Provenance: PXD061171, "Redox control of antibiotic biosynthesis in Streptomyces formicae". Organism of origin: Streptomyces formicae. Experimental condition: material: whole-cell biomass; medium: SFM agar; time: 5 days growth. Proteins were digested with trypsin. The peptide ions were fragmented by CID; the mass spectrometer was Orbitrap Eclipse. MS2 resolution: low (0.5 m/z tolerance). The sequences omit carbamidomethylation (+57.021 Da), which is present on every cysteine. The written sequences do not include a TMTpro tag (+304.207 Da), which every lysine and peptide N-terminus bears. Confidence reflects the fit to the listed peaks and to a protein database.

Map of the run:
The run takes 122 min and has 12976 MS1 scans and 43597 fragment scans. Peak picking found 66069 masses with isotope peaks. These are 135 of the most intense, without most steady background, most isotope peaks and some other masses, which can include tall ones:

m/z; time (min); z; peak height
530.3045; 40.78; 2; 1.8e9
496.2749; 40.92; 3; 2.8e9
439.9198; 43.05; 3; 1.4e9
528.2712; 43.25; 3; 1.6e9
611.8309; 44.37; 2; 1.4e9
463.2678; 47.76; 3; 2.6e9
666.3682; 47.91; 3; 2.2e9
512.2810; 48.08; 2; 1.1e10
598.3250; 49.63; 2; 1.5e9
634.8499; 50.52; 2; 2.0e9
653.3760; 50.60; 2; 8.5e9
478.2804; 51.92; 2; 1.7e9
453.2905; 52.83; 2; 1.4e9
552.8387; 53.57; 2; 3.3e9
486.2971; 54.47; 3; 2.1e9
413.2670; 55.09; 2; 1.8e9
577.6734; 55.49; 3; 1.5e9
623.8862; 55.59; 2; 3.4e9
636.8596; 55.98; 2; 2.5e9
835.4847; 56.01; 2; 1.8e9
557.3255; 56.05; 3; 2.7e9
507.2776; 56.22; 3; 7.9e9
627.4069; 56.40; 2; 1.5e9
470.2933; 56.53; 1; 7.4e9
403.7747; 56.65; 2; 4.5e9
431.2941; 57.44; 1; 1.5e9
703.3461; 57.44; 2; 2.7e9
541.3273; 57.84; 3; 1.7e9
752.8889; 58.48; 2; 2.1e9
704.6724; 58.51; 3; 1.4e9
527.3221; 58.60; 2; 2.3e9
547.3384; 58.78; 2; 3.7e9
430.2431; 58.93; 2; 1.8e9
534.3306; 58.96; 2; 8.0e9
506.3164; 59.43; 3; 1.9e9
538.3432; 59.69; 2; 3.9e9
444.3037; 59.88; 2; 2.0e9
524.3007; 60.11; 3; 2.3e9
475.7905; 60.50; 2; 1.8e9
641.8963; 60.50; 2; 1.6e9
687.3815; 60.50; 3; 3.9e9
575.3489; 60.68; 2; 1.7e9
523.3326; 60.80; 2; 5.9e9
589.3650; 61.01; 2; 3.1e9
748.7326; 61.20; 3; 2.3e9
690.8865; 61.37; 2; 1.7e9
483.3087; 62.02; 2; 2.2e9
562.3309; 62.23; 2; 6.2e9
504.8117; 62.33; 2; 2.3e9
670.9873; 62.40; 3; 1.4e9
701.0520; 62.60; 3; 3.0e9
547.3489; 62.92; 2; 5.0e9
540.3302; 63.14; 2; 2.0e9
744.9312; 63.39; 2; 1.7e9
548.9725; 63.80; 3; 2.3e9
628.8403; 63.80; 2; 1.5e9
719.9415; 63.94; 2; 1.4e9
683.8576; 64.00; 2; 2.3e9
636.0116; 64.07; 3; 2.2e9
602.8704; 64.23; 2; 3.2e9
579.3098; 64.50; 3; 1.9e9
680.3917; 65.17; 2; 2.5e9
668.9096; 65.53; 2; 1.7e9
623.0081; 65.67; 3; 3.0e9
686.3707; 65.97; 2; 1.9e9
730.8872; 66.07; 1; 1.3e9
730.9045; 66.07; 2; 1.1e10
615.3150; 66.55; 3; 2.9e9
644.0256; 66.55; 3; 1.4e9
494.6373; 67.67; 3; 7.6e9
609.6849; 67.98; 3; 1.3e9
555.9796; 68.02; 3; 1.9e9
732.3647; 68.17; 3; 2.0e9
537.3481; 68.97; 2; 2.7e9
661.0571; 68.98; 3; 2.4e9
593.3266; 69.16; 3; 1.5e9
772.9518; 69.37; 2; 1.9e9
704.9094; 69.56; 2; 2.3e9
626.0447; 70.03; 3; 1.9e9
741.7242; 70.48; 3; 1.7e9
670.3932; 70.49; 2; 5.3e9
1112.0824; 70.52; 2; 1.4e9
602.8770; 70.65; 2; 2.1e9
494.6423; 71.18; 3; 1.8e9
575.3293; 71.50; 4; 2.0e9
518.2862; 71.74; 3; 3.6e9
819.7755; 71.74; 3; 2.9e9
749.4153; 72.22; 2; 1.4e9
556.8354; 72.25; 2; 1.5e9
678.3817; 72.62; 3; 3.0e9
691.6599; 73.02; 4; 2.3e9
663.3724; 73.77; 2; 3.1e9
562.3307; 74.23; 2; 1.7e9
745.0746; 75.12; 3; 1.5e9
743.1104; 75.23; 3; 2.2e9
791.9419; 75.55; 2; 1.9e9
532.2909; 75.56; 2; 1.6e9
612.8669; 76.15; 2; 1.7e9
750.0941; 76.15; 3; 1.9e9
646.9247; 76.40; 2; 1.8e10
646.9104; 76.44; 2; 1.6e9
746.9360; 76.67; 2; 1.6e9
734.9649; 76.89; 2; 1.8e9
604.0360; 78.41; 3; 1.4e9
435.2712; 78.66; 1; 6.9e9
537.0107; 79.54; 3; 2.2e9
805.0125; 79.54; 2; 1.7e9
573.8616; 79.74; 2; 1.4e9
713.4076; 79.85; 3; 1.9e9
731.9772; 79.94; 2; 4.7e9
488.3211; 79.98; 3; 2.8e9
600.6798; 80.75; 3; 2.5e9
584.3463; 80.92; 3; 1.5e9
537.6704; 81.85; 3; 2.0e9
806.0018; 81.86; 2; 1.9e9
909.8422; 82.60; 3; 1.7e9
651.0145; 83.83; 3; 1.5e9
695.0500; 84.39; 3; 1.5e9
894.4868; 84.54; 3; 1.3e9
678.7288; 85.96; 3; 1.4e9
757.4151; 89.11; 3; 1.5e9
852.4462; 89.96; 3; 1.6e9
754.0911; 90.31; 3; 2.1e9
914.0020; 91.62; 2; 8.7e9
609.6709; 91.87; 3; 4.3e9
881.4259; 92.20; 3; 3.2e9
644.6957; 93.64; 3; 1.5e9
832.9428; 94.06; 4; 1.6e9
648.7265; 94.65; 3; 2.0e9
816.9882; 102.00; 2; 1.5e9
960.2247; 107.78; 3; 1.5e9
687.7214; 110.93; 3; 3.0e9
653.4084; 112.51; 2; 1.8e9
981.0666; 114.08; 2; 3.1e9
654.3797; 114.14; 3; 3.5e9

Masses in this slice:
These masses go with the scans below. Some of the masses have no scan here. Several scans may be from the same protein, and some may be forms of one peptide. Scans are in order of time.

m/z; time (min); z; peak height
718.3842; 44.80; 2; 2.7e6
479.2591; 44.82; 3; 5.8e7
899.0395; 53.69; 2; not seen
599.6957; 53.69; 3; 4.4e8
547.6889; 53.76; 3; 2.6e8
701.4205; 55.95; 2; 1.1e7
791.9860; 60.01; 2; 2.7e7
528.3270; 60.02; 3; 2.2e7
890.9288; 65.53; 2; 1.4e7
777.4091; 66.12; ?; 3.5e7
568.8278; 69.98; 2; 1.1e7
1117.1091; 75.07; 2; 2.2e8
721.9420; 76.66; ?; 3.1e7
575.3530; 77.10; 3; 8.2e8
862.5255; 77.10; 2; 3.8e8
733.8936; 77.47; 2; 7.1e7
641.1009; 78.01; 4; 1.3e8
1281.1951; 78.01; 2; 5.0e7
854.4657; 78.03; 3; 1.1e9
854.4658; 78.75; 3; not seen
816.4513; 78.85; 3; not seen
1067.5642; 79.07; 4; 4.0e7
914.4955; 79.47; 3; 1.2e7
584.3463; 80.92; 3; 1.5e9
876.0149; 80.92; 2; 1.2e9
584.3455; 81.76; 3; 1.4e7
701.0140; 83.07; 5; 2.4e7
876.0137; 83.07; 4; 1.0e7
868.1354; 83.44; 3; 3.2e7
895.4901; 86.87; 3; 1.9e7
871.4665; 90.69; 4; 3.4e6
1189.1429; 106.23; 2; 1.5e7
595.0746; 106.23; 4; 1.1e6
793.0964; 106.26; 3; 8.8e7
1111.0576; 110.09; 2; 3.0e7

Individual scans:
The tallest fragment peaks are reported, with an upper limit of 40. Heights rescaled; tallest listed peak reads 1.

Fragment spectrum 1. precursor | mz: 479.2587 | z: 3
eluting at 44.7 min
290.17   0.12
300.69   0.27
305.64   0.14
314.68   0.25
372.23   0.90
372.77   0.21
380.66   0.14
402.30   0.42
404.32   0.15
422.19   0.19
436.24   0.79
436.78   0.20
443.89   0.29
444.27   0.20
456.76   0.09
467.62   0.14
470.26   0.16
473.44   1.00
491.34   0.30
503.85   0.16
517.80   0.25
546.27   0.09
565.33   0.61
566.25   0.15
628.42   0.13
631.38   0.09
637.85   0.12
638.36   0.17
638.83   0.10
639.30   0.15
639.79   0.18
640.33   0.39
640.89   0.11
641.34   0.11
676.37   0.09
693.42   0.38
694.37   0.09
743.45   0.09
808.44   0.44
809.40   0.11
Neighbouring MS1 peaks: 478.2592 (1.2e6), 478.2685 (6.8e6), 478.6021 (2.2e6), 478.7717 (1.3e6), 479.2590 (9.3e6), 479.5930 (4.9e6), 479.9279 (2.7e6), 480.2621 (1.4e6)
Interpreted peaks: b3++ (314.68), b4++ (372.23), y4 (402.30), b1 (404.32), b5++ (436.24), b2 (491.34), b6++ (517.80), b7++ (546.27), y5 (565.33), y5 M+1 (566.25), b3 (628.42), b9++ (631.38), y6-NH3 (676.37), y6 (693.42), y6 M+1 (694.37), b4 (743.45), y7 (808.44), y7 M+1 (809.40)
Best hit: VSHDQYGLGR
Probability: 0.99
Source protein: Uncharacterized protein (KY5_1815c, A0A291Q5S4)

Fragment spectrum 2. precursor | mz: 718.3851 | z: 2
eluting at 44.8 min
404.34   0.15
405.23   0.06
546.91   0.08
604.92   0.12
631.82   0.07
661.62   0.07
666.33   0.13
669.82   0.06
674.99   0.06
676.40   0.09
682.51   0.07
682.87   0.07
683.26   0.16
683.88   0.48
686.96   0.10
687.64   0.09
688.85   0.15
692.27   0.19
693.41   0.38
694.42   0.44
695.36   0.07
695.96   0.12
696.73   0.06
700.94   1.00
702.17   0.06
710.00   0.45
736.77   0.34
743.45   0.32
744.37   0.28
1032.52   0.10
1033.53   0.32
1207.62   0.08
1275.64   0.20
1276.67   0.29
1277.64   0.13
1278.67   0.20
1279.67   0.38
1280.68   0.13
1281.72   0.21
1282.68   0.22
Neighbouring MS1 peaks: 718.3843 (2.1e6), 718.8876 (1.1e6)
The same neutral mass as scan 1, in a different charge state and at about the same time. The peaks in common include that scan's b1, b4 and y6.
Interpreted peaks: b1 (404.34), y6-NH3 (676.40), y6 (693.41), b4 (743.45), y9 (1032.52)
Best hit: VSHDQYGLGR
Probability: 0.90
Source protein: Uncharacterized protein (KY5_1815c, A0A291Q5S4)

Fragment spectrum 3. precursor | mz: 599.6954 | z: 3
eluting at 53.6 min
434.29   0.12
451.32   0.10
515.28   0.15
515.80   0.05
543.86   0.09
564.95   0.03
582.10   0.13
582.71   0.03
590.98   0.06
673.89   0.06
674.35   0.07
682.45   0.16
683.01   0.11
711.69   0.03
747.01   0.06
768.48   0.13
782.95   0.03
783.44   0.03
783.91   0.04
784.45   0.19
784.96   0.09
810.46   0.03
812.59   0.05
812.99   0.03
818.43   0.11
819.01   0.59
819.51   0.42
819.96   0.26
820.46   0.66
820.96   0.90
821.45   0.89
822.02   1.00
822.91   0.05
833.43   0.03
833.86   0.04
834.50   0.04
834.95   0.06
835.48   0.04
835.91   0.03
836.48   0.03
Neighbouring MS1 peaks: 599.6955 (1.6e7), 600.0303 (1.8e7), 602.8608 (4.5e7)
Interpreted peaks: b1 (434.29), y1 (451.32), b3++ (515.28), b4++ (543.86), y6++ (682.45), y4 (768.48)
Best hit: EYKGPYK
Probability: 0.90
Source protein: Oligopeptide ABC transporter, periplasmic oligopeptide-binding protein OppA (KY5_5630, A0A291QGG7)

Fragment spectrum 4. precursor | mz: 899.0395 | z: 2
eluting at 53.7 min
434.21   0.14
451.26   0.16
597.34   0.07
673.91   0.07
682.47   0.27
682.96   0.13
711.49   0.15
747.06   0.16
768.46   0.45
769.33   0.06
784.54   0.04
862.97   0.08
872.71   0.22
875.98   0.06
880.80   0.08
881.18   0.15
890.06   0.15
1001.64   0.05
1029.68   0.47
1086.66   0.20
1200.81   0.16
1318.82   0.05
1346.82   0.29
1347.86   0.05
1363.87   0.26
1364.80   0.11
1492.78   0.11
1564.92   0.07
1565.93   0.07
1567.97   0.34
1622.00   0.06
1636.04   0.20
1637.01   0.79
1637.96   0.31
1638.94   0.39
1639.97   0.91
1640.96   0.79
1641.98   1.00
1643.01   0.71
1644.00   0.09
Same neutral mass as scan 3, at another charge and at about the same time. Shared peaks include that scan's b1, y1, y4 and y6++.
Interpreted peaks: b1 (434.21), y1 (451.26), b2 (597.34), y6++ (682.47), y3 (711.49), y4 (768.46), y4 M+1 (769.33), parent-H2O++ (890.06), a3 (1001.64), b3 (1029.68), b4 (1086.66), y5 (1200.81), a6 (1318.82), b6 (1346.82), b6 M+1 (1347.86), y6 (1363.87), y6 M+1 (1364.80)
Best hit: EYKGPYK
Probability: 0.99
Source protein: Oligopeptide ABC transporter, periplasmic oligopeptide-binding protein OppA (KY5_5630, A0A291QGG7)

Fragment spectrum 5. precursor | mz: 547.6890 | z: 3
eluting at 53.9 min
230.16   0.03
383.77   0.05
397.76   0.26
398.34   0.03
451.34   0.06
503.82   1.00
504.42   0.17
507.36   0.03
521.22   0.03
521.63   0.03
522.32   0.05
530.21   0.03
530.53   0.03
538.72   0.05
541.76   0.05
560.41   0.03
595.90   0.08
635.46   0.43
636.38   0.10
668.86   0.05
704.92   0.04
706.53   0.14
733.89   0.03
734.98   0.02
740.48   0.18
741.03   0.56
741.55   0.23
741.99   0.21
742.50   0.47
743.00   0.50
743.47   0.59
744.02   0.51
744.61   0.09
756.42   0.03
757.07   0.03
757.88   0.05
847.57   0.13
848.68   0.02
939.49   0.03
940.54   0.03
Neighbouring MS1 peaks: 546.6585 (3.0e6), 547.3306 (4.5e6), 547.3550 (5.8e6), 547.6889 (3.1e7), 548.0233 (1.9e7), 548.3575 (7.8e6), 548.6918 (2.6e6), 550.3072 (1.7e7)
Interpreted peaks: b2++ (397.76), y1 (451.34), b4++ (503.82), y2 (522.32), parent-H2O+++ (541.76), b5++ (560.41), b6++ (595.90), y3 (635.46), y3 M+1 (636.38), y5 (847.57), y5 M+1 (848.68)
Best hit: GKPDLAK
Probability: 0.95
Source protein: Oligopeptide ABC transporter, periplasmic oligopeptide-binding protein OppA (KY5_5630, A0A291QGG7)

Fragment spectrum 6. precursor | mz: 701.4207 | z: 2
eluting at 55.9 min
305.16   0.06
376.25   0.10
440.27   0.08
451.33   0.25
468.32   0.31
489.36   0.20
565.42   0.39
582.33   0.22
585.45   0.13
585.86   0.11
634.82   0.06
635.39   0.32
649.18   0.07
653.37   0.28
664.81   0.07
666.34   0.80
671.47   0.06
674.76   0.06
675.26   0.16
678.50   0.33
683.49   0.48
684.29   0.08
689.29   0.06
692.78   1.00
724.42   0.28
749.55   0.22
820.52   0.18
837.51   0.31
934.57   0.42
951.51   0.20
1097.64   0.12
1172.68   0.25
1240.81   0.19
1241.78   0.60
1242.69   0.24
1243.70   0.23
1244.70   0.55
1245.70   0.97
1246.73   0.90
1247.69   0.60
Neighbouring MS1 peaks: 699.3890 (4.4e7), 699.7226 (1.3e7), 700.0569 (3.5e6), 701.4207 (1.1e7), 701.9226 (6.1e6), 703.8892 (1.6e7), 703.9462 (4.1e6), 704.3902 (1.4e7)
Interpreted peaks: a1 (440.27), y1 (451.33), b1 (468.32), y2 (565.42), b2 (582.33), b3-H2O (635.39), b3 (653.37), y3 (678.50), parent-H2O++ (692.78), b4 (724.42), y4 (749.55), y5 (820.52), b5 (837.51), y6 (934.57), b6 (951.51)
Best hit: YNAALNK
Probability: 0.99
Source protein: Oligopeptide ABC transporter, periplasmic oligopeptide-binding protein OppA (KY5_5630, A0A291QGG7)

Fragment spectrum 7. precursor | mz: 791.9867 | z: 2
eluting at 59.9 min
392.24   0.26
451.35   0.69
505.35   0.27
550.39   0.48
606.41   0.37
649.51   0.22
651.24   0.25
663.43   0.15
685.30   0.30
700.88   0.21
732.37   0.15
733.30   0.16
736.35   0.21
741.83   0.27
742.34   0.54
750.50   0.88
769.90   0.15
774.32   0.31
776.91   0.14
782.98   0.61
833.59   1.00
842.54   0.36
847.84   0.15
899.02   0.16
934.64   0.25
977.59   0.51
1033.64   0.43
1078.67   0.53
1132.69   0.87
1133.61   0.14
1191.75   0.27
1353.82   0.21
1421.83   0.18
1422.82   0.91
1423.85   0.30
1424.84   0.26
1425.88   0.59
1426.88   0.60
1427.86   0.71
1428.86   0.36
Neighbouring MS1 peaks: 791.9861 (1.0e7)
Interpreted peaks: b1 (392.24), y1 (451.35), b2 (505.35), y2 (550.39), b3 (606.41), y3 (649.51), b4 (663.43), b5-H2O (732.37), y4 (736.35), b5 (750.50), parent-H2O++ (782.98), y5 (833.59), b7 (934.64), y7 (977.59), b8 (1033.64), y8 (1078.67), b9 (1132.69), b9 M+1 (1133.61), y9 (1191.75)
Best hit: SITGSPSVVK
Probability: 0.99
Source protein: Oligopeptide ABC transporter, periplasmic oligopeptide-binding protein OppA (KY5_5630, A0A291QGG7)

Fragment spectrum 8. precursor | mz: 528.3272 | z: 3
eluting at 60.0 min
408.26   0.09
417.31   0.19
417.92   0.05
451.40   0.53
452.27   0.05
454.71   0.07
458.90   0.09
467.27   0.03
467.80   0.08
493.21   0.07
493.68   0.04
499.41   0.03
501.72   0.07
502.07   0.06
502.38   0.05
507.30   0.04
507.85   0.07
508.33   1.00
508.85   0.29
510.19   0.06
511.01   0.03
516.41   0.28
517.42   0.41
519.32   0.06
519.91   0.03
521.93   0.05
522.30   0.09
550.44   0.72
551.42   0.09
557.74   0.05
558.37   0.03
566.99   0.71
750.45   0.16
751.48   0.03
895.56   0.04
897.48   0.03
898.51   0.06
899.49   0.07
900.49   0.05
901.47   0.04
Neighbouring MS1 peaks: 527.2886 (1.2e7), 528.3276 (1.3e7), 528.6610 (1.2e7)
Same neutral mass as scan 7, in a different charge state and at about the same time. Shared peaks include that scan's b5, y1 and y2.
Interpreted peaks: y5-H2O++ (408.26), y5++ (417.31), y1 (451.40), y1 M+1 (452.27), b7-H2O++ (458.90), b7++ (467.80), b8-H2O++ (508.33), b8++ (517.42), parent-H2O+++ (522.30), y2 (550.44), y2 M+1 (551.42), b9++ (566.99), b5 (750.45), b5 M+1 (751.48)
Best hit: SITGSPSVVK
Probability: 0.65
Source protein: Oligopeptide ABC transporter, periplasmic oligopeptide-binding protein OppA (KY5_5630, A0A291QGG7), if the peptide is right

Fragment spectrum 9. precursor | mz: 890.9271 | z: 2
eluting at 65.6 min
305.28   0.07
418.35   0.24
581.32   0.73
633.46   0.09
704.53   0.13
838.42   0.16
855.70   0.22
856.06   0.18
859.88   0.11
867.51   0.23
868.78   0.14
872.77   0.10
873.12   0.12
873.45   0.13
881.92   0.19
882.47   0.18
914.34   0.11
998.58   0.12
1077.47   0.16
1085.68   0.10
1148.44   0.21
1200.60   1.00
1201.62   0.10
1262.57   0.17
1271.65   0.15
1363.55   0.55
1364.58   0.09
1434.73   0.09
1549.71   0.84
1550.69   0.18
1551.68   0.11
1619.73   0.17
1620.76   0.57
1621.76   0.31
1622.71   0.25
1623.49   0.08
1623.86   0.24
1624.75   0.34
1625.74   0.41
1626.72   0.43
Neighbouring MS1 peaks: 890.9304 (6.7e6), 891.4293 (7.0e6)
Interpreted peaks: b1 (418.35), y5 (581.32), b3 (633.46), b4 (704.53), b5 (867.51), parent-H2O++ (881.92), y8 (914.34), b6 (998.58), y9 (1077.47), b7 (1085.68), y10 (1148.44), b8 (1200.60), b8 M+1 (1201.62), y11 (1262.57), b9 (1271.65), y12 (1363.55), y12 M+1 (1364.58), b10 (1434.73), b11 (1549.71), b11 M+1 (1550.69)
Best hit: LTNAYMSDAYN[Deamidated]GR
Probability: 0.99
Source protein: Oligopeptide ABC transporter, periplasmic oligopeptide-binding protein OppA (KY5_5630, A0A291QGG7)

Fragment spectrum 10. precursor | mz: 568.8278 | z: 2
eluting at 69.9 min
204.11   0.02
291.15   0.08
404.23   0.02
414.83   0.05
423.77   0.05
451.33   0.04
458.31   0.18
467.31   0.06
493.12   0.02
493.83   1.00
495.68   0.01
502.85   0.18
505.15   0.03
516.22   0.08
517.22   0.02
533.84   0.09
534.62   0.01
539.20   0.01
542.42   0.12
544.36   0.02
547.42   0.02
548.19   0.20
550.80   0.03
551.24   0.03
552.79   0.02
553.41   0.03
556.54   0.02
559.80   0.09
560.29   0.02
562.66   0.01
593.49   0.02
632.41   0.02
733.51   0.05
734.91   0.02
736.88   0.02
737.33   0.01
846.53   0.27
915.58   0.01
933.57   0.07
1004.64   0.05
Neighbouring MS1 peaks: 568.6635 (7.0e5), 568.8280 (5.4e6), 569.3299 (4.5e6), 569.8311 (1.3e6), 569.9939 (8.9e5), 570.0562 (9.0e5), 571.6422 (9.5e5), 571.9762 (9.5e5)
Interpreted peaks: y2 (204.11), y3 (291.15), y4 (404.23), parent-H2O++ (559.80), b3 (632.41), b4 (733.51), b5 (846.53), b6-H2O (915.58), b6 (933.57), b7 (1004.64)
Best hit: IDVTISAN
Probability: 0.99
Source protein: Oligopeptide ABC transporter, periplasmic oligopeptide-binding protein OppA (KY5_5630, A0A291QGG7)

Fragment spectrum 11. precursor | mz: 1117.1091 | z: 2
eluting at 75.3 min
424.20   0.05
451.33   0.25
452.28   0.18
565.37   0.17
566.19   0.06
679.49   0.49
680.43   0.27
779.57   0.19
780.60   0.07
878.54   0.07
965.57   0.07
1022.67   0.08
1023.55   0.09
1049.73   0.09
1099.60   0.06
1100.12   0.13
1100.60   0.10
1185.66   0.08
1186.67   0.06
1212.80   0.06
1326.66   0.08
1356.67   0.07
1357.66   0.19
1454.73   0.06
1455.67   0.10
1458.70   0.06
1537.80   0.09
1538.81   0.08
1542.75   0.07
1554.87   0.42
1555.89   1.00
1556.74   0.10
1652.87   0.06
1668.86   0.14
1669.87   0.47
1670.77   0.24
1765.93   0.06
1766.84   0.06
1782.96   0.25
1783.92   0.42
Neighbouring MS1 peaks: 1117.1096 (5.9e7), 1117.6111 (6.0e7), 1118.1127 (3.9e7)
Interpreted peaks: a1 (424.20), y1 (451.33), b2 (565.37), b2 M+1 (566.19), b3 (679.49), b3 M+1 (680.43), y4 (779.57), y4 M+1 (780.60), y6 (1022.67), y7 (1185.66), y7 M+1 (1186.67), y9 (1356.67), b10 (1454.73), y11-NH3 (1537.80), y11-NH3 M+1 (1538.81), y11 (1554.87), b12-NH3 (1652.87), y12 (1668.86), b12 (1669.87), b12 M+1 (1670.77), b13-NH3 (1765.93), b13-NH3 M+1 (1766.84), b13 (1782.96)
Best hit: FLNPTGNYNESQIK
Probability: 0.99
Source protein: Oligopeptide ABC transporter, periplasmic oligopeptide-binding protein OppA (KY5_5630, A0A291QGG7)

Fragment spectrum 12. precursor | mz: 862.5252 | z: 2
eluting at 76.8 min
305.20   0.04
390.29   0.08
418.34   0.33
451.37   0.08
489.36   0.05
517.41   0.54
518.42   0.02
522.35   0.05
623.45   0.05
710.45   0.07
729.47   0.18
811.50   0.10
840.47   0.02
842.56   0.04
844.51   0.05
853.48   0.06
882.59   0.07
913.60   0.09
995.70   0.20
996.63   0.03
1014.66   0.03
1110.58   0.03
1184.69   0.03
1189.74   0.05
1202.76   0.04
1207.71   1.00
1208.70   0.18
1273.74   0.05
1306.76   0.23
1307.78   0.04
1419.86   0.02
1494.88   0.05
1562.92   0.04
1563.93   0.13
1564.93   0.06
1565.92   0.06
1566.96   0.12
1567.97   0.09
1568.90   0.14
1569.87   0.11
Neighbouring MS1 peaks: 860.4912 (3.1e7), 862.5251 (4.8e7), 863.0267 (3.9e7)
Interpreted peaks: a1 (390.29), b1 (418.34), y1 (451.37), a2 (489.36), b2 (517.41), b2 M+1 (518.42), y2 (522.35), y3 (623.45), y4 (710.45), b4 (729.47), y5 (811.50), b5 (842.56), parent-H2O++ (853.48), y6 (882.59), b6 (913.60), y7 (995.70), b7 (1014.66), y8 (1110.58), b9-H2O (1184.69), y9-H2O (1189.74), b9 (1202.76), y9 (1207.71), y9 M+1 (1208.70), b10 (1273.74), y10 (1306.76), y10 M+1 (1307.78)
Best hit: LVPDLATSTAK
Probability: 0.99
Source protein: Oligopeptide ABC transporter, periplasmic oligopeptide-binding protein OppA (KY5_5630, A0A291QGG7)

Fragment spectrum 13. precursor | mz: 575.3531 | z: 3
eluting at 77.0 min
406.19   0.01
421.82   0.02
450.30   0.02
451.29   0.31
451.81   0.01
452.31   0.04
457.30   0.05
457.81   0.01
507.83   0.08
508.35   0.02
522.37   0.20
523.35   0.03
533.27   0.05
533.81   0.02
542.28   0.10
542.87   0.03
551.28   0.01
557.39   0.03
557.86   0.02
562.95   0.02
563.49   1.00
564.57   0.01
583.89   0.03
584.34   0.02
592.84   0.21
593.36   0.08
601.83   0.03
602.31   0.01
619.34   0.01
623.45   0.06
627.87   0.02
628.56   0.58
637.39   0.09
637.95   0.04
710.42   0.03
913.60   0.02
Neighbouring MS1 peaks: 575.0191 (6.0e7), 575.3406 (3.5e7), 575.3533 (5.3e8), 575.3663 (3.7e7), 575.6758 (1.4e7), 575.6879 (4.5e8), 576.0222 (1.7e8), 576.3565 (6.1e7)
The same neutral mass as scan 12, in a different charge state and at about the same time. Shared peaks include that scan's b6, y1, y2, y3 and y4.
Interpreted peaks: b5++ (421.82), y1 (451.29), b6++ (457.30), b7++ (507.83), y2 (522.37), y2 M+1 (523.35), b8-H2O++ (542.28), b9-H2O++ (592.84), b9++ (601.83), y3 (623.45), b10-H2O++ (628.56), b10++ (637.39), y4 (710.42), b6 (913.60)
Best hit: LVPDLATSTAK
Probability: 0.90
Source protein: Oligopeptide ABC transporter, periplasmic oligopeptide-binding protein OppA (KY5_5630, A0A291QGG7)

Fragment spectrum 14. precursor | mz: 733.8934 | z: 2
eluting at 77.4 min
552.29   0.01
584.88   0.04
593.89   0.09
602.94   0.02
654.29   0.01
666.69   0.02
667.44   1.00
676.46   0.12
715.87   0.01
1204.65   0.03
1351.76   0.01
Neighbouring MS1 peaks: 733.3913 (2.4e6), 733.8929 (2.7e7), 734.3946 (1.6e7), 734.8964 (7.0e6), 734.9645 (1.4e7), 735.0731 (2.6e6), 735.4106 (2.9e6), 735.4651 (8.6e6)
Interpreted peaks: b10 (1204.65), b11 (1351.76)
Best hit: VAAGDIANSTFP
Probability: 0.90
Source protein: Oligopeptide ABC transporter, periplasmic oligopeptide-binding protein OppA (KY5_5630, A0A291QGG7)

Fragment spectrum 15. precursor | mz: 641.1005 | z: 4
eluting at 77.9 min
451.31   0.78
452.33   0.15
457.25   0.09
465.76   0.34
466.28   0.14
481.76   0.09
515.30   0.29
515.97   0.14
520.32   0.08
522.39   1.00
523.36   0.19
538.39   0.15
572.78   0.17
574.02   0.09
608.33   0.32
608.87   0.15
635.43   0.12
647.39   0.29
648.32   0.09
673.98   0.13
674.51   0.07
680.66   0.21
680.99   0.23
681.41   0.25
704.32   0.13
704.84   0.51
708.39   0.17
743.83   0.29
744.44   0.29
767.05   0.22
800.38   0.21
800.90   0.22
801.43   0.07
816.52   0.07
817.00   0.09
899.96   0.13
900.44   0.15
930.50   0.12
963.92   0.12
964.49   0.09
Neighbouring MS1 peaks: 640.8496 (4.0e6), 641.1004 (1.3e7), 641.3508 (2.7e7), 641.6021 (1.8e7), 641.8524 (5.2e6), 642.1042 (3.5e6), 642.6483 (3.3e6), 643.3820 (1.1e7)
Interpreted peaks: y1 (451.31), y1 M+1 (452.33), b6++ (465.76), b2-H2O or b7++ (515.30), y2 (522.39), y2 M+1 (523.36), y7++ (538.39), b9++ (608.33), y3 (635.43), b3 (647.39), b3 M+1 (648.32), y10++ (673.98), b11++ (708.39), b12++ (743.83), b4 (744.44), y12++ (767.05), b13++ (800.38), b15++ (899.96), b6 (930.50), b16++ (963.92)
Best hit: NNNPGEVDAAEALQAQLAK
Probability: 0.99
Source protein: Oligopeptide ABC transporter, periplasmic oligopeptide-binding protein OppA (KY5_5630, A0A291QGG7)

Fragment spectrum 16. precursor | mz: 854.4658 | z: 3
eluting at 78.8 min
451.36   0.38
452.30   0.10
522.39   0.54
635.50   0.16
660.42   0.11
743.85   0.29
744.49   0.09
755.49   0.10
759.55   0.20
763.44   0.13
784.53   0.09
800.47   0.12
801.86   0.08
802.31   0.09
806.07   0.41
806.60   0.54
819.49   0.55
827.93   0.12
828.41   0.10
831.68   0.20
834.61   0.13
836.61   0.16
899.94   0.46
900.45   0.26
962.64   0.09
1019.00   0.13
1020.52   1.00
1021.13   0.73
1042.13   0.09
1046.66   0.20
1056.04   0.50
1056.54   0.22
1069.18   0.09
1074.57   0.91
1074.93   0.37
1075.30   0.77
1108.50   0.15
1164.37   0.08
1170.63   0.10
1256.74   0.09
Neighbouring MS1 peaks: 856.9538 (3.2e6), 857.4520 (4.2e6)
The same neutral mass as scan 15, at another charge. Recurring here: scan 15's b4, b12++, b13++, b15++, y1, y2 and y3.
Interpreted peaks: y1 (451.36), y1 M+1 (452.30), y2 (522.39), y3 (635.50), b12++ (743.85), b4 (744.49), y4 (763.44), b13++ (800.47), y5 (834.61), b15++ (899.94), y6 (962.64), b17++ (1020.52), b18++ (1056.04)
Best hit: NNNPGEVDAAEALQAQLAK
Probability: 0.99
Source protein: Oligopeptide ABC transporter, periplasmic oligopeptide-binding protein OppA (KY5_5630, A0A291QGG7)

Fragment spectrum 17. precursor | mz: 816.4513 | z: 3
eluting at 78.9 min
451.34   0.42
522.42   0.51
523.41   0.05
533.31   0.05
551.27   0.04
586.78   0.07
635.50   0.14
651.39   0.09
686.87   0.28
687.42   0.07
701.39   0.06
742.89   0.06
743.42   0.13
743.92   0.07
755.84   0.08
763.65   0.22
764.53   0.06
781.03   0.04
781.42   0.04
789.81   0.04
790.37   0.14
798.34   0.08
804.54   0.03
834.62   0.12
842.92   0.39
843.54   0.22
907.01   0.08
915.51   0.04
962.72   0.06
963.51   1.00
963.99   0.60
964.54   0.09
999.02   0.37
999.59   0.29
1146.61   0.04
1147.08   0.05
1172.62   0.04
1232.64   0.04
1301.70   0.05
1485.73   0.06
Compared with scan 15, this peptide measures about 114.04 Da lighter. Shared peaks include that scan's y1, y2 and y3. Moved by the same mass, divided by the ion's charge: that scan's b3 to 533.31 (b2 here), b11++ to 651.39 (b10++ here), b12++ to 686.87 (b11++ here), b13++ to 743.42 (b12++ here), b15++ to 842.92 (b14++ here).
Interpreted peaks: y1 (451.34), y2 (522.42), y2 M+1 (523.41), b2 (533.31), b9++ (586.78), y3 (635.50), b10++ (651.39), b11++ (686.87), b4 (687.42), b12++ (743.42), y4 (763.65), y4 M+1 (764.53), y5 (834.62), b14++ (842.92), b15++ (907.01), b6 (915.51), y6 (962.72), b16++ (963.51), b17++ (999.02), b9 (1172.62), b10 (1301.70), b12 (1485.73)
Best hit: NNPGEVDAAEALQAQLAK
Probability: 0.99
Source protein: Oligopeptide ABC transporter, periplasmic oligopeptide-binding protein OppA (KY5_5630, A0A291QGG7)

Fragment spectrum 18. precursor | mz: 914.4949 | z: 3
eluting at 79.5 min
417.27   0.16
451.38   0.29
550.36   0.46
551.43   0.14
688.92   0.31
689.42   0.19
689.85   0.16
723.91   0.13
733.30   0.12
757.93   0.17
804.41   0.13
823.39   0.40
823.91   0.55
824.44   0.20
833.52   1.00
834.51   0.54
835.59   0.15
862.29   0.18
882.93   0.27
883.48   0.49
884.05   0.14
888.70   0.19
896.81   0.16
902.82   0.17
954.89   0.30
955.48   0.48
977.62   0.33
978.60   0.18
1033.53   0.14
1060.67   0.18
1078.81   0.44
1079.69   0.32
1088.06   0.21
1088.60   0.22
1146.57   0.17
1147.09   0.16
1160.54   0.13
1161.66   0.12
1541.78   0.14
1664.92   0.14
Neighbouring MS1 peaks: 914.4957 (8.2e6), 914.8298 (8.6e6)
Relative to scan 7, the neutral mass is about 1158.50 Da heavier. Recurring here: that scan's y1, y2, y5, y7 and y8.
Interpreted peaks: y5++ (417.27), y1 (451.38), y2 (550.36), y2 M+1 (551.43), b11++ (688.92), b4 (733.30), b5 (804.41), b14-H2O++ (823.39), y5 (833.52), y5 M+1 (834.51), b15++ (882.93), b17++ (954.89), y7 (977.62), y7 M+1 (978.60), y8-H2O (1060.67), y8 (1078.81), y8 M+1 (1079.69), b21++ (1146.57), b9 (1160.54), b9 M+1 (1161.66)
Best hit: VDVDALDGADTSSITGSPSVVK
Probability: 0.90
Source protein: Oligopeptide ABC transporter, periplasmic oligopeptide-binding protein OppA (KY5_5630, A0A291QGG7)

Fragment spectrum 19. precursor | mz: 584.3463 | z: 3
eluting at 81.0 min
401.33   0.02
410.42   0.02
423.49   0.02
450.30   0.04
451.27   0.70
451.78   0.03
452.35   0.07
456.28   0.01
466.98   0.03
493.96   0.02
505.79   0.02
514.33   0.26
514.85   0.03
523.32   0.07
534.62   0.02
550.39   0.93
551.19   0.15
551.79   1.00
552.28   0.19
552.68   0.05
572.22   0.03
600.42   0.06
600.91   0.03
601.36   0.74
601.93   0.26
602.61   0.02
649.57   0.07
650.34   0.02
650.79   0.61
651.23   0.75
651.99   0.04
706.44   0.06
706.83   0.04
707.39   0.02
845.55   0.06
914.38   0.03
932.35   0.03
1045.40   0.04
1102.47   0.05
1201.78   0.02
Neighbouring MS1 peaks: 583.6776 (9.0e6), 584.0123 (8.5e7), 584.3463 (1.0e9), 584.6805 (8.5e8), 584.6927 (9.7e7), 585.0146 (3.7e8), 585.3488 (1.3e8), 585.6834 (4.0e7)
Interpreted peaks: y5++ (410.42), y1 (451.27), b5++ (466.98), b6-H2O++ (514.33), b6++ (523.32), y2 (550.39), b7++ (551.79), b8++ (601.36), y3 (649.57), b9++ (651.23), y4 (706.44), b4 (845.55), b5-H2O (914.38), b5 (932.35), b6 (1045.40), b7 (1102.47)
Best hit: YDYVSLGVVK
Probability: 0.99
Source protein: Oligopeptide ABC transporter, periplasmic oligopeptide-binding protein OppA (KY5_5630, A0A291QGG7)

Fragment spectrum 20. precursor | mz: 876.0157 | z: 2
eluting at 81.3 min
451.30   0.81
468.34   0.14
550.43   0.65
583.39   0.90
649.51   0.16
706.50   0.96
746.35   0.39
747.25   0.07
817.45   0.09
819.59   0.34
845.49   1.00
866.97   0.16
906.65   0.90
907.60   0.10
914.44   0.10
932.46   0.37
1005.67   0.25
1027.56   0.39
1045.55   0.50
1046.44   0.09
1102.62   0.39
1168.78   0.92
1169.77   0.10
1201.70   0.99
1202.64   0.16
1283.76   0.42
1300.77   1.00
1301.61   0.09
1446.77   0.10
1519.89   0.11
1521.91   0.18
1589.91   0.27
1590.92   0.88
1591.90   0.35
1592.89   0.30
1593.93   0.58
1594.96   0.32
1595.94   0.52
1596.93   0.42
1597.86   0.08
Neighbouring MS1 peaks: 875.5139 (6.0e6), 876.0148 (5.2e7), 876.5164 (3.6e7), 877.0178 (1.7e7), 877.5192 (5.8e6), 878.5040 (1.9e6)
Same neutral mass as scan 19, in a different charge state and at about the same time. Shared peaks include that scan's b4, b5, b6, b7, y1, y2, y3 and y4.
Interpreted peaks: y1 (451.30), b1 (468.34), y2 (550.43), b2 (583.39), y3 (649.51), y4 (706.50), b3 (746.35), b3 M+1 (747.25), a4 (817.45), y5 (819.59), b4 (845.49), parent-H2O++ (866.97), y6 (906.65), y6 M+1 (907.60), b5-H2O (914.44), b5 (932.46), y7 (1005.67), b6-H2O (1027.56), b6 (1045.55), b6 M+1 (1046.44), b7 (1102.62), y8 (1168.78), y8 M+1 (1169.77), b8 (1201.70), b8 M+1 (1202.64), y9 (1283.76), b9 (1300.77), b9 M+1 (1301.61)
Best hit: YDYVSLGVVK
Probability: 0.99
Source protein: Oligopeptide ABC transporter, periplasmic oligopeptide-binding protein OppA (KY5_5630, A0A291QGG7)

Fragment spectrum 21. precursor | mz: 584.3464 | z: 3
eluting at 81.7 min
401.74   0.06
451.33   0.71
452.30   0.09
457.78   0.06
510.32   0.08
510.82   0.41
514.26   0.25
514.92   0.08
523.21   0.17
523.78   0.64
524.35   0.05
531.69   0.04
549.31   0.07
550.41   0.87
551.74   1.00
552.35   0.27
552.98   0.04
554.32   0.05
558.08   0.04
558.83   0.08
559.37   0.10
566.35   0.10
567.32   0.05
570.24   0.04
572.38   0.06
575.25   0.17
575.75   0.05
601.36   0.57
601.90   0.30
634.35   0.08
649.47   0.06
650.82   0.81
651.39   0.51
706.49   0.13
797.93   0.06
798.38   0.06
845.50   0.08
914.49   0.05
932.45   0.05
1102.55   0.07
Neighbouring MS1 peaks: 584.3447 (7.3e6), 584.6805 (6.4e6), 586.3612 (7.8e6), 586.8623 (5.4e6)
The same precursor as scan 19. Shared peaks include that scan's b7, b7++, b8++, b9++, y1, y2, y3 and y4.
Interpreted peaks: y1 (451.33), y1 M+1 (452.30), b5-H2O++ (457.78), b6-H2O++ (514.26), b6++ (523.21), y2 (550.41), b7++ (551.74), b8++ (601.36), y3 (649.47), b9++ (650.82), y4 (706.49), b4 (845.50), b5-H2O (914.49), b5 (932.45), b7 (1102.55)
Best hit: YDYVSLGVVK
Probability: 0.99
Source protein: Oligopeptide ABC transporter, periplasmic oligopeptide-binding protein OppA (KY5_5630, A0A291QGG7)

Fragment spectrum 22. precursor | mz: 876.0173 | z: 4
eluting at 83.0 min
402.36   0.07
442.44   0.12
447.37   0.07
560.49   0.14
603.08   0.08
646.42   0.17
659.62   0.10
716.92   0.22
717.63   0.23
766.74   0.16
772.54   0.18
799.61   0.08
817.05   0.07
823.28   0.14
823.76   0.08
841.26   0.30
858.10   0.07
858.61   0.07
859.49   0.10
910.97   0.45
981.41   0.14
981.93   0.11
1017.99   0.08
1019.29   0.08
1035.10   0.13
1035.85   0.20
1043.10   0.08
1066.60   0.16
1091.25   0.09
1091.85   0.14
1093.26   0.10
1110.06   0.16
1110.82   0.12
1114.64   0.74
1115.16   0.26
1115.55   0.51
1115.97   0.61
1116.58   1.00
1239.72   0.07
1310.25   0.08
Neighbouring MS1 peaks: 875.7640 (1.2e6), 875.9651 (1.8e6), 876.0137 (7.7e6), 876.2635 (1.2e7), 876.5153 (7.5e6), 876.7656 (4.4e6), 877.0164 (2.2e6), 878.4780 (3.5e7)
Interpreted peaks: y2++ (442.44), b2 (447.37), b3 (560.49), b6++ (603.08), b7++ (659.62), b8++ (716.92), b9++ or y15+++ (766.74), b5 (772.54), y8++ (799.61), b10++ (817.05), y16+++ (910.97), y18+++ (981.41), y19+++ (1019.29), y13++ (1035.10), b15++ (1066.60)
Best hit: AALPDKIDVTISANLEENDKK
Probability: 0.99
Source protein: Oligopeptide ABC transporter, periplasmic oligopeptide-binding protein OppA (KY5_5630, A0A291QGG7)

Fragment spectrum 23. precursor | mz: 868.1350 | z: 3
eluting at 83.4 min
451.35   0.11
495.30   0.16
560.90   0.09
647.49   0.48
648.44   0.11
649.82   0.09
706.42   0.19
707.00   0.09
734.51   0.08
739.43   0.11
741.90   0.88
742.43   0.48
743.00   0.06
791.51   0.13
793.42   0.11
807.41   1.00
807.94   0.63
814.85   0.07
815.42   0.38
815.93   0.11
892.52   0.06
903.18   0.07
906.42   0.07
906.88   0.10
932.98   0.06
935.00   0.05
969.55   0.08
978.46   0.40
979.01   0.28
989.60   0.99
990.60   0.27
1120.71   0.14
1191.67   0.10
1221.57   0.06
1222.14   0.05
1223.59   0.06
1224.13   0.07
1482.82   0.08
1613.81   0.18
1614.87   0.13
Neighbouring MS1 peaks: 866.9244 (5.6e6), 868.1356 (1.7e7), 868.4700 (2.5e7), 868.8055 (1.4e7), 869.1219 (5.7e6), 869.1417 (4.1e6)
Interpreted peaks: y1 (451.35), y7++ (495.30), y8++ (560.90), y3 (647.49), y3 M+1 (648.44), b8++ (649.82), b9++ (706.42), y4 (734.51), b10++ (741.90), y5 (791.51), b11++ (807.41), y6 (892.52), b13++ (906.88), b14++ (935.00), b15-H2O++ (969.55), b15++ (978.46), y7 (989.60), y7 M+1 (990.60), y8 (1120.71), y9 (1191.67), b10 (1482.82), b11 (1613.81), b11 M+1 (1614.87)
Best hit: RNGDFEQFLAMPTGSPVK
Probability: 0.99
Source protein: Oligopeptide ABC transporter, periplasmic oligopeptide-binding protein OppA (KY5_5630, A0A291QGG7)

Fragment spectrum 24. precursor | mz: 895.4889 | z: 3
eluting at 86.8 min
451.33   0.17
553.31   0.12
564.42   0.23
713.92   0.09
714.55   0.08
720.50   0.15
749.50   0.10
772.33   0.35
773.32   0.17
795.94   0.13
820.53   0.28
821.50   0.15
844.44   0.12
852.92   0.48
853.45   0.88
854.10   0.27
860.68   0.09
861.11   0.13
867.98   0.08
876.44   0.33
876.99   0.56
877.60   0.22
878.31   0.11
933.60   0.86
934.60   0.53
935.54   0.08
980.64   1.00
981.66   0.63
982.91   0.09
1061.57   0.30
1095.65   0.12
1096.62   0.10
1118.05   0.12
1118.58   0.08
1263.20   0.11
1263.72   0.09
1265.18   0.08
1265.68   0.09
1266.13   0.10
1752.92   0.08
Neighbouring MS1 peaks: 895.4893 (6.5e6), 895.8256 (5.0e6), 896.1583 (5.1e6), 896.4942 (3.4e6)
Interpreted peaks: y1 (451.33), b2 (553.31), y2 (564.42), b11++ (713.92), y4 (720.50), b4 (749.50), b5 (820.53), b5 M+1 (821.50), b13++ (852.92), y13++ (876.44), b6 (933.60), b6 M+1 (934.60), y6 (980.64), y6 M+1 (981.66), b15++ (982.91), y7 (1095.65), y7 M+1 (1096.62), b18++ (1118.05)
Best hit: TFPVAIPGHSDYDPYGVLK
Probability: 0.99
Source protein: Oligopeptide ABC transporter, periplasmic oligopeptide-binding protein OppA (KY5_5630, A0A291QGG7)

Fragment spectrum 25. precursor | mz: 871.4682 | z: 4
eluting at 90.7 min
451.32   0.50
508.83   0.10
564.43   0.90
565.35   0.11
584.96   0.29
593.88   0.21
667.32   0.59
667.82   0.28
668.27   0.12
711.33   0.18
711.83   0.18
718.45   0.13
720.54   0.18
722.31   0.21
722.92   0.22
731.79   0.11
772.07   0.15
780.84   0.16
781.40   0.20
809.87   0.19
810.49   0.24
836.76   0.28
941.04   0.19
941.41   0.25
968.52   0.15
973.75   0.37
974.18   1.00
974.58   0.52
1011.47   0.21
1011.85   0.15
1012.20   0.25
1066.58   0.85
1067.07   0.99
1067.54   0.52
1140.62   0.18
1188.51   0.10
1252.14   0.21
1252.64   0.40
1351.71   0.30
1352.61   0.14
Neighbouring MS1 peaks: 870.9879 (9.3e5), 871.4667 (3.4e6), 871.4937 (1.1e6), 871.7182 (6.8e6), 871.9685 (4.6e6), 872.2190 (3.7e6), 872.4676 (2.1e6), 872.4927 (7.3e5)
Against scan 24, this peptide measures about 798.40 Da heavier. Shared peaks include scan 24's y1, y2 and y4. Moved by the same mass, divided by the ion's charge: that scan's b2 to 1351.71 (b11 here), b13++ to 1252.14 (b22++ here).
Interpreted peaks: y1 (451.32), y2 (564.43), y2 M+1 (565.35), b5 (718.45), y4 (720.54), b14++ (809.87), y15++ (968.52), b18++ (1012.20), y17++ (1066.58), b22++ (1252.14), b11 (1351.71), b11 M+1 (1352.61)
Best hit: VAAGDIANSTFPVAIPGHSDYDPYGVLK
Probability: 0.90
Source protein: Oligopeptide ABC transporter, periplasmic oligopeptide-binding protein OppA (KY5_5630, A0A291QGG7)

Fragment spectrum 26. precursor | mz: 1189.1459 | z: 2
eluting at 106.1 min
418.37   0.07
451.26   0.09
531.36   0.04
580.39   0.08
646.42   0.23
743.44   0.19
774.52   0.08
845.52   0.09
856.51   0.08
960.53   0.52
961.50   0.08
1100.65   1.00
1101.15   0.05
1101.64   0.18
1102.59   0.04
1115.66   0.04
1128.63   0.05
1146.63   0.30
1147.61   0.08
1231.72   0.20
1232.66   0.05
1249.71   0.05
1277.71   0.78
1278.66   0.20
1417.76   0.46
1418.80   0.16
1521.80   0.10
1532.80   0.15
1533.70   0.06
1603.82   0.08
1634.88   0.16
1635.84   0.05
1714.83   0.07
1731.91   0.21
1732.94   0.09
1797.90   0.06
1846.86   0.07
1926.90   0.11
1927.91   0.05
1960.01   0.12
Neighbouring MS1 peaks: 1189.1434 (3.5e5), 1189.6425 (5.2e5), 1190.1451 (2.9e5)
Interpreted peaks: b1 (418.37), y1 (451.26), b2 (531.36), y2 (580.39), b3 (646.42), y3 (743.44), b4 (774.52), b5 (845.52), y4 (856.51), b6 (960.53), b6 M+1 (961.50), y6 (1100.65), b7-H2O (1128.63), b7 (1146.63), b7 M+1 (1147.61), y7 (1231.72), y7 M+1 (1232.66), a8 (1249.71), b8 (1277.71), b8 M+1 (1278.66), y8 (1417.76), y8 M+1 (1418.80), b10 (1521.80), y9 (1532.80), y9 M+1 (1533.70), y10 (1603.82), b11 (1634.88), b11 M+1 (1635.84), y11-NH3 (1714.83), y11 (1731.91), y11 M+1 (1732.94), b12 (1797.90), y12 (1846.86), b13 (1926.90), b13 M+1 (1927.91), y13 (1960.01)
Best hit: ILDQADWMPFLYEK
Probability: 0.99
Source protein: Oligopeptide ABC transporter, periplasmic oligopeptide-binding protein OppA (KY5_5630, A0A291QGG7)

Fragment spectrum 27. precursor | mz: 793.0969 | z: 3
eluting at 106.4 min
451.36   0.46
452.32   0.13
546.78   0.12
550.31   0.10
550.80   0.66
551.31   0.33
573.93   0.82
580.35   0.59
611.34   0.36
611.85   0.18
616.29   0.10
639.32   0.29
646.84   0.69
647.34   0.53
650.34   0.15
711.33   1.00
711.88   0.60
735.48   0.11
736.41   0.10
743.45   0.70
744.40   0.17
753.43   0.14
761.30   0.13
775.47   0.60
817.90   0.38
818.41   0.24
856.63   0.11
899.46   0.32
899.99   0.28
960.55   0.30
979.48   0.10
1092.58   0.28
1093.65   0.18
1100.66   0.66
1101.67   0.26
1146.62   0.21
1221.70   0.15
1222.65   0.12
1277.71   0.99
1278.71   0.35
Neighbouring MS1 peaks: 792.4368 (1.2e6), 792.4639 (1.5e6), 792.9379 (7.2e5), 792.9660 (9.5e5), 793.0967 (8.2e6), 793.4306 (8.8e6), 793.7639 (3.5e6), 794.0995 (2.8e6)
The same neutral mass as scan 26, at another charge and at about the same time. Recurring here: that scan's b6, b7, b8, y1, y2, y3, y4 and y6.
Interpreted peaks: y1 (451.36), y1 M+1 (452.32), y6++ (550.80), b7++ (573.93), y2 (580.35), y7++ (616.29), b8++ (639.32), y3 (743.45), y3 M+1 (744.40), b10++ (761.30), b11++ (817.90), y4 (856.63), b12++ (899.46), b6 (960.55), y6 (1100.66), y6 M+1 (1101.67), b7 (1146.62), b8 (1277.71), b8 M+1 (1278.71)
Best hit: ILDQADWMPFLYEK
Probability: 0.99
Source protein: Oligopeptide ABC transporter, periplasmic oligopeptide-binding protein OppA (KY5_5630, A0A291QGG7)

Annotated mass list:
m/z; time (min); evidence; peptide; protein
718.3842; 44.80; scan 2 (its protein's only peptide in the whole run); VSHDQYGLGR; Uncharacterized protein (A0A291Q5S4) (rests on one peptide)
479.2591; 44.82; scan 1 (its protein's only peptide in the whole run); VSHDQYGLGR; Uncharacterized protein (A0A291Q5S4) (rests on one peptide)
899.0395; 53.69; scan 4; EYKGPYK; Oligopeptide ABC transporter, periplasmic oligopeptide-binding protein OppA (A0A291QGG7)
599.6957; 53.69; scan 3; EYKGPYK; Oligopeptide ABC transporter, periplasmic oligopeptide-binding protein OppA (A0A291QGG7)
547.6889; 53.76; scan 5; GKPDLAK; Oligopeptide ABC transporter, periplasmic oligopeptide-binding protein OppA (A0A291QGG7)
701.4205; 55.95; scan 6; YNAALNK; Oligopeptide ABC transporter, periplasmic oligopeptide-binding protein OppA (A0A291QGG7)
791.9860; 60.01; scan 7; SITGSPSVVK; Oligopeptide ABC transporter, periplasmic oligopeptide-binding protein OppA (A0A291QGG7)
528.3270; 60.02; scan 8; SITGSPSVVK (uncertain); Oligopeptide ABC transporter, periplasmic oligopeptide-binding protein OppA (A0A291QGG7), if the peptide is right
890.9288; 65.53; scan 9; LTNAYMSDAYN[Deamidated]GR; Oligopeptide ABC transporter, periplasmic oligopeptide-binding protein OppA (A0A291QGG7)
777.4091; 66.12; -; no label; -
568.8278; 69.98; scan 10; IDVTISAN; Oligopeptide ABC transporter, periplasmic oligopeptide-binding protein OppA (A0A291QGG7)
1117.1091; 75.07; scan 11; FLNPTGNYNESQIK; Oligopeptide ABC transporter, periplasmic oligopeptide-binding protein OppA (A0A291QGG7)
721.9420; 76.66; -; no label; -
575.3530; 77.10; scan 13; LVPDLATSTAK; Oligopeptide ABC transporter, periplasmic oligopeptide-binding protein OppA (A0A291QGG7)
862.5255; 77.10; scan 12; LVPDLATSTAK; Oligopeptide ABC transporter, periplasmic oligopeptide-binding protein OppA (A0A291QGG7)
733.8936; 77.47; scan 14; VAAGDIANSTFP; Oligopeptide ABC transporter, periplasmic oligopeptide-binding protein OppA (A0A291QGG7)
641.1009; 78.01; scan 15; NNNPGEVDAAEALQAQLAK; Oligopeptide ABC transporter, periplasmic oligopeptide-binding protein OppA (A0A291QGG7)
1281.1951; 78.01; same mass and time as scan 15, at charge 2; NNNPGEVDAAEALQAQLAK; Oligopeptide ABC transporter, periplasmic oligopeptide-binding protein OppA (A0A291QGG7)
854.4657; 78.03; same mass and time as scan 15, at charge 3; NNNPGEVDAAEALQAQLAK; Oligopeptide ABC transporter, periplasmic oligopeptide-binding protein OppA (A0A291QGG7)
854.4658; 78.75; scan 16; NNNPGEVDAAEALQAQLAK; Oligopeptide ABC transporter, periplasmic oligopeptide-binding protein OppA (A0A291QGG7)
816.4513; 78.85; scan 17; NNPGEVDAAEALQAQLAK; Oligopeptide ABC transporter, periplasmic oligopeptide-binding protein OppA (A0A291QGG7)
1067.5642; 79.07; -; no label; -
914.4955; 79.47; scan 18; VDVDALDGADTSSITGSPSVVK; Oligopeptide ABC transporter, periplasmic oligopeptide-binding protein OppA (A0A291QGG7)
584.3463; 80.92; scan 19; YDYVSLGVVK; Oligopeptide ABC transporter, periplasmic oligopeptide-binding protein OppA (A0A291QGG7)
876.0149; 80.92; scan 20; YDYVSLGVVK; Oligopeptide ABC transporter, periplasmic oligopeptide-binding protein OppA (A0A291QGG7)
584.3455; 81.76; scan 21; YDYVSLGVVK; Oligopeptide ABC transporter, periplasmic oligopeptide-binding protein OppA (A0A291QGG7)
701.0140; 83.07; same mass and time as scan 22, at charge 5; AALPDKIDVTISANLEENDKK; Oligopeptide ABC transporter, periplasmic oligopeptide-binding protein OppA (A0A291QGG7)
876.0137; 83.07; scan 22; AALPDKIDVTISANLEENDKK; Oligopeptide ABC transporter, periplasmic oligopeptide-binding protein OppA (A0A291QGG7)
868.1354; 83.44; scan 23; RNGDFEQFLAMPTGSPVK; Oligopeptide ABC transporter, periplasmic oligopeptide-binding protein OppA (A0A291QGG7)
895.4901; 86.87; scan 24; TFPVAIPGHSDYDPYGVLK; Oligopeptide ABC transporter, periplasmic oligopeptide-binding protein OppA (A0A291QGG7)
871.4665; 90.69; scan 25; VAAGDIANSTFPVAIPGHSDYDPYGVLK; Oligopeptide ABC transporter, periplasmic oligopeptide-binding protein OppA (A0A291QGG7)
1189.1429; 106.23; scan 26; ILDQADWMPFLYEK; Oligopeptide ABC transporter, periplasmic oligopeptide-binding protein OppA (A0A291QGG7)
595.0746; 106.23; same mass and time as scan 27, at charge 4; ILDQADWMPFLYEK; Oligopeptide ABC transporter, periplasmic oligopeptide-binding protein OppA (A0A291QGG7)
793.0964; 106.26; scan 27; ILDQADWMPFLYEK; Oligopeptide ABC transporter, periplasmic oligopeptide-binding protein OppA (A0A291QGG7)
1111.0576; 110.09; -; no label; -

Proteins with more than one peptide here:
- Scans 3, 4, 5, 6, 7, 9, 10, 11, 12, 13, 14, 15, 16, 17, 18, 19, 20, 21, 22, 23, 24, 25, 26 and 27: 18 peptides of Oligopeptide ABC transporter, periplasmic oligopeptide-binding protein OppA (KY5_5630, A0A291QGG7). These scans cover residues 42-48, 106-116, 174-180, 203-220, 267-287, 364-391, 394-400, 422-440, 445-466, 496-509, 540-553 and 562-584 of its 584 residues. Scan 8 may belong here too.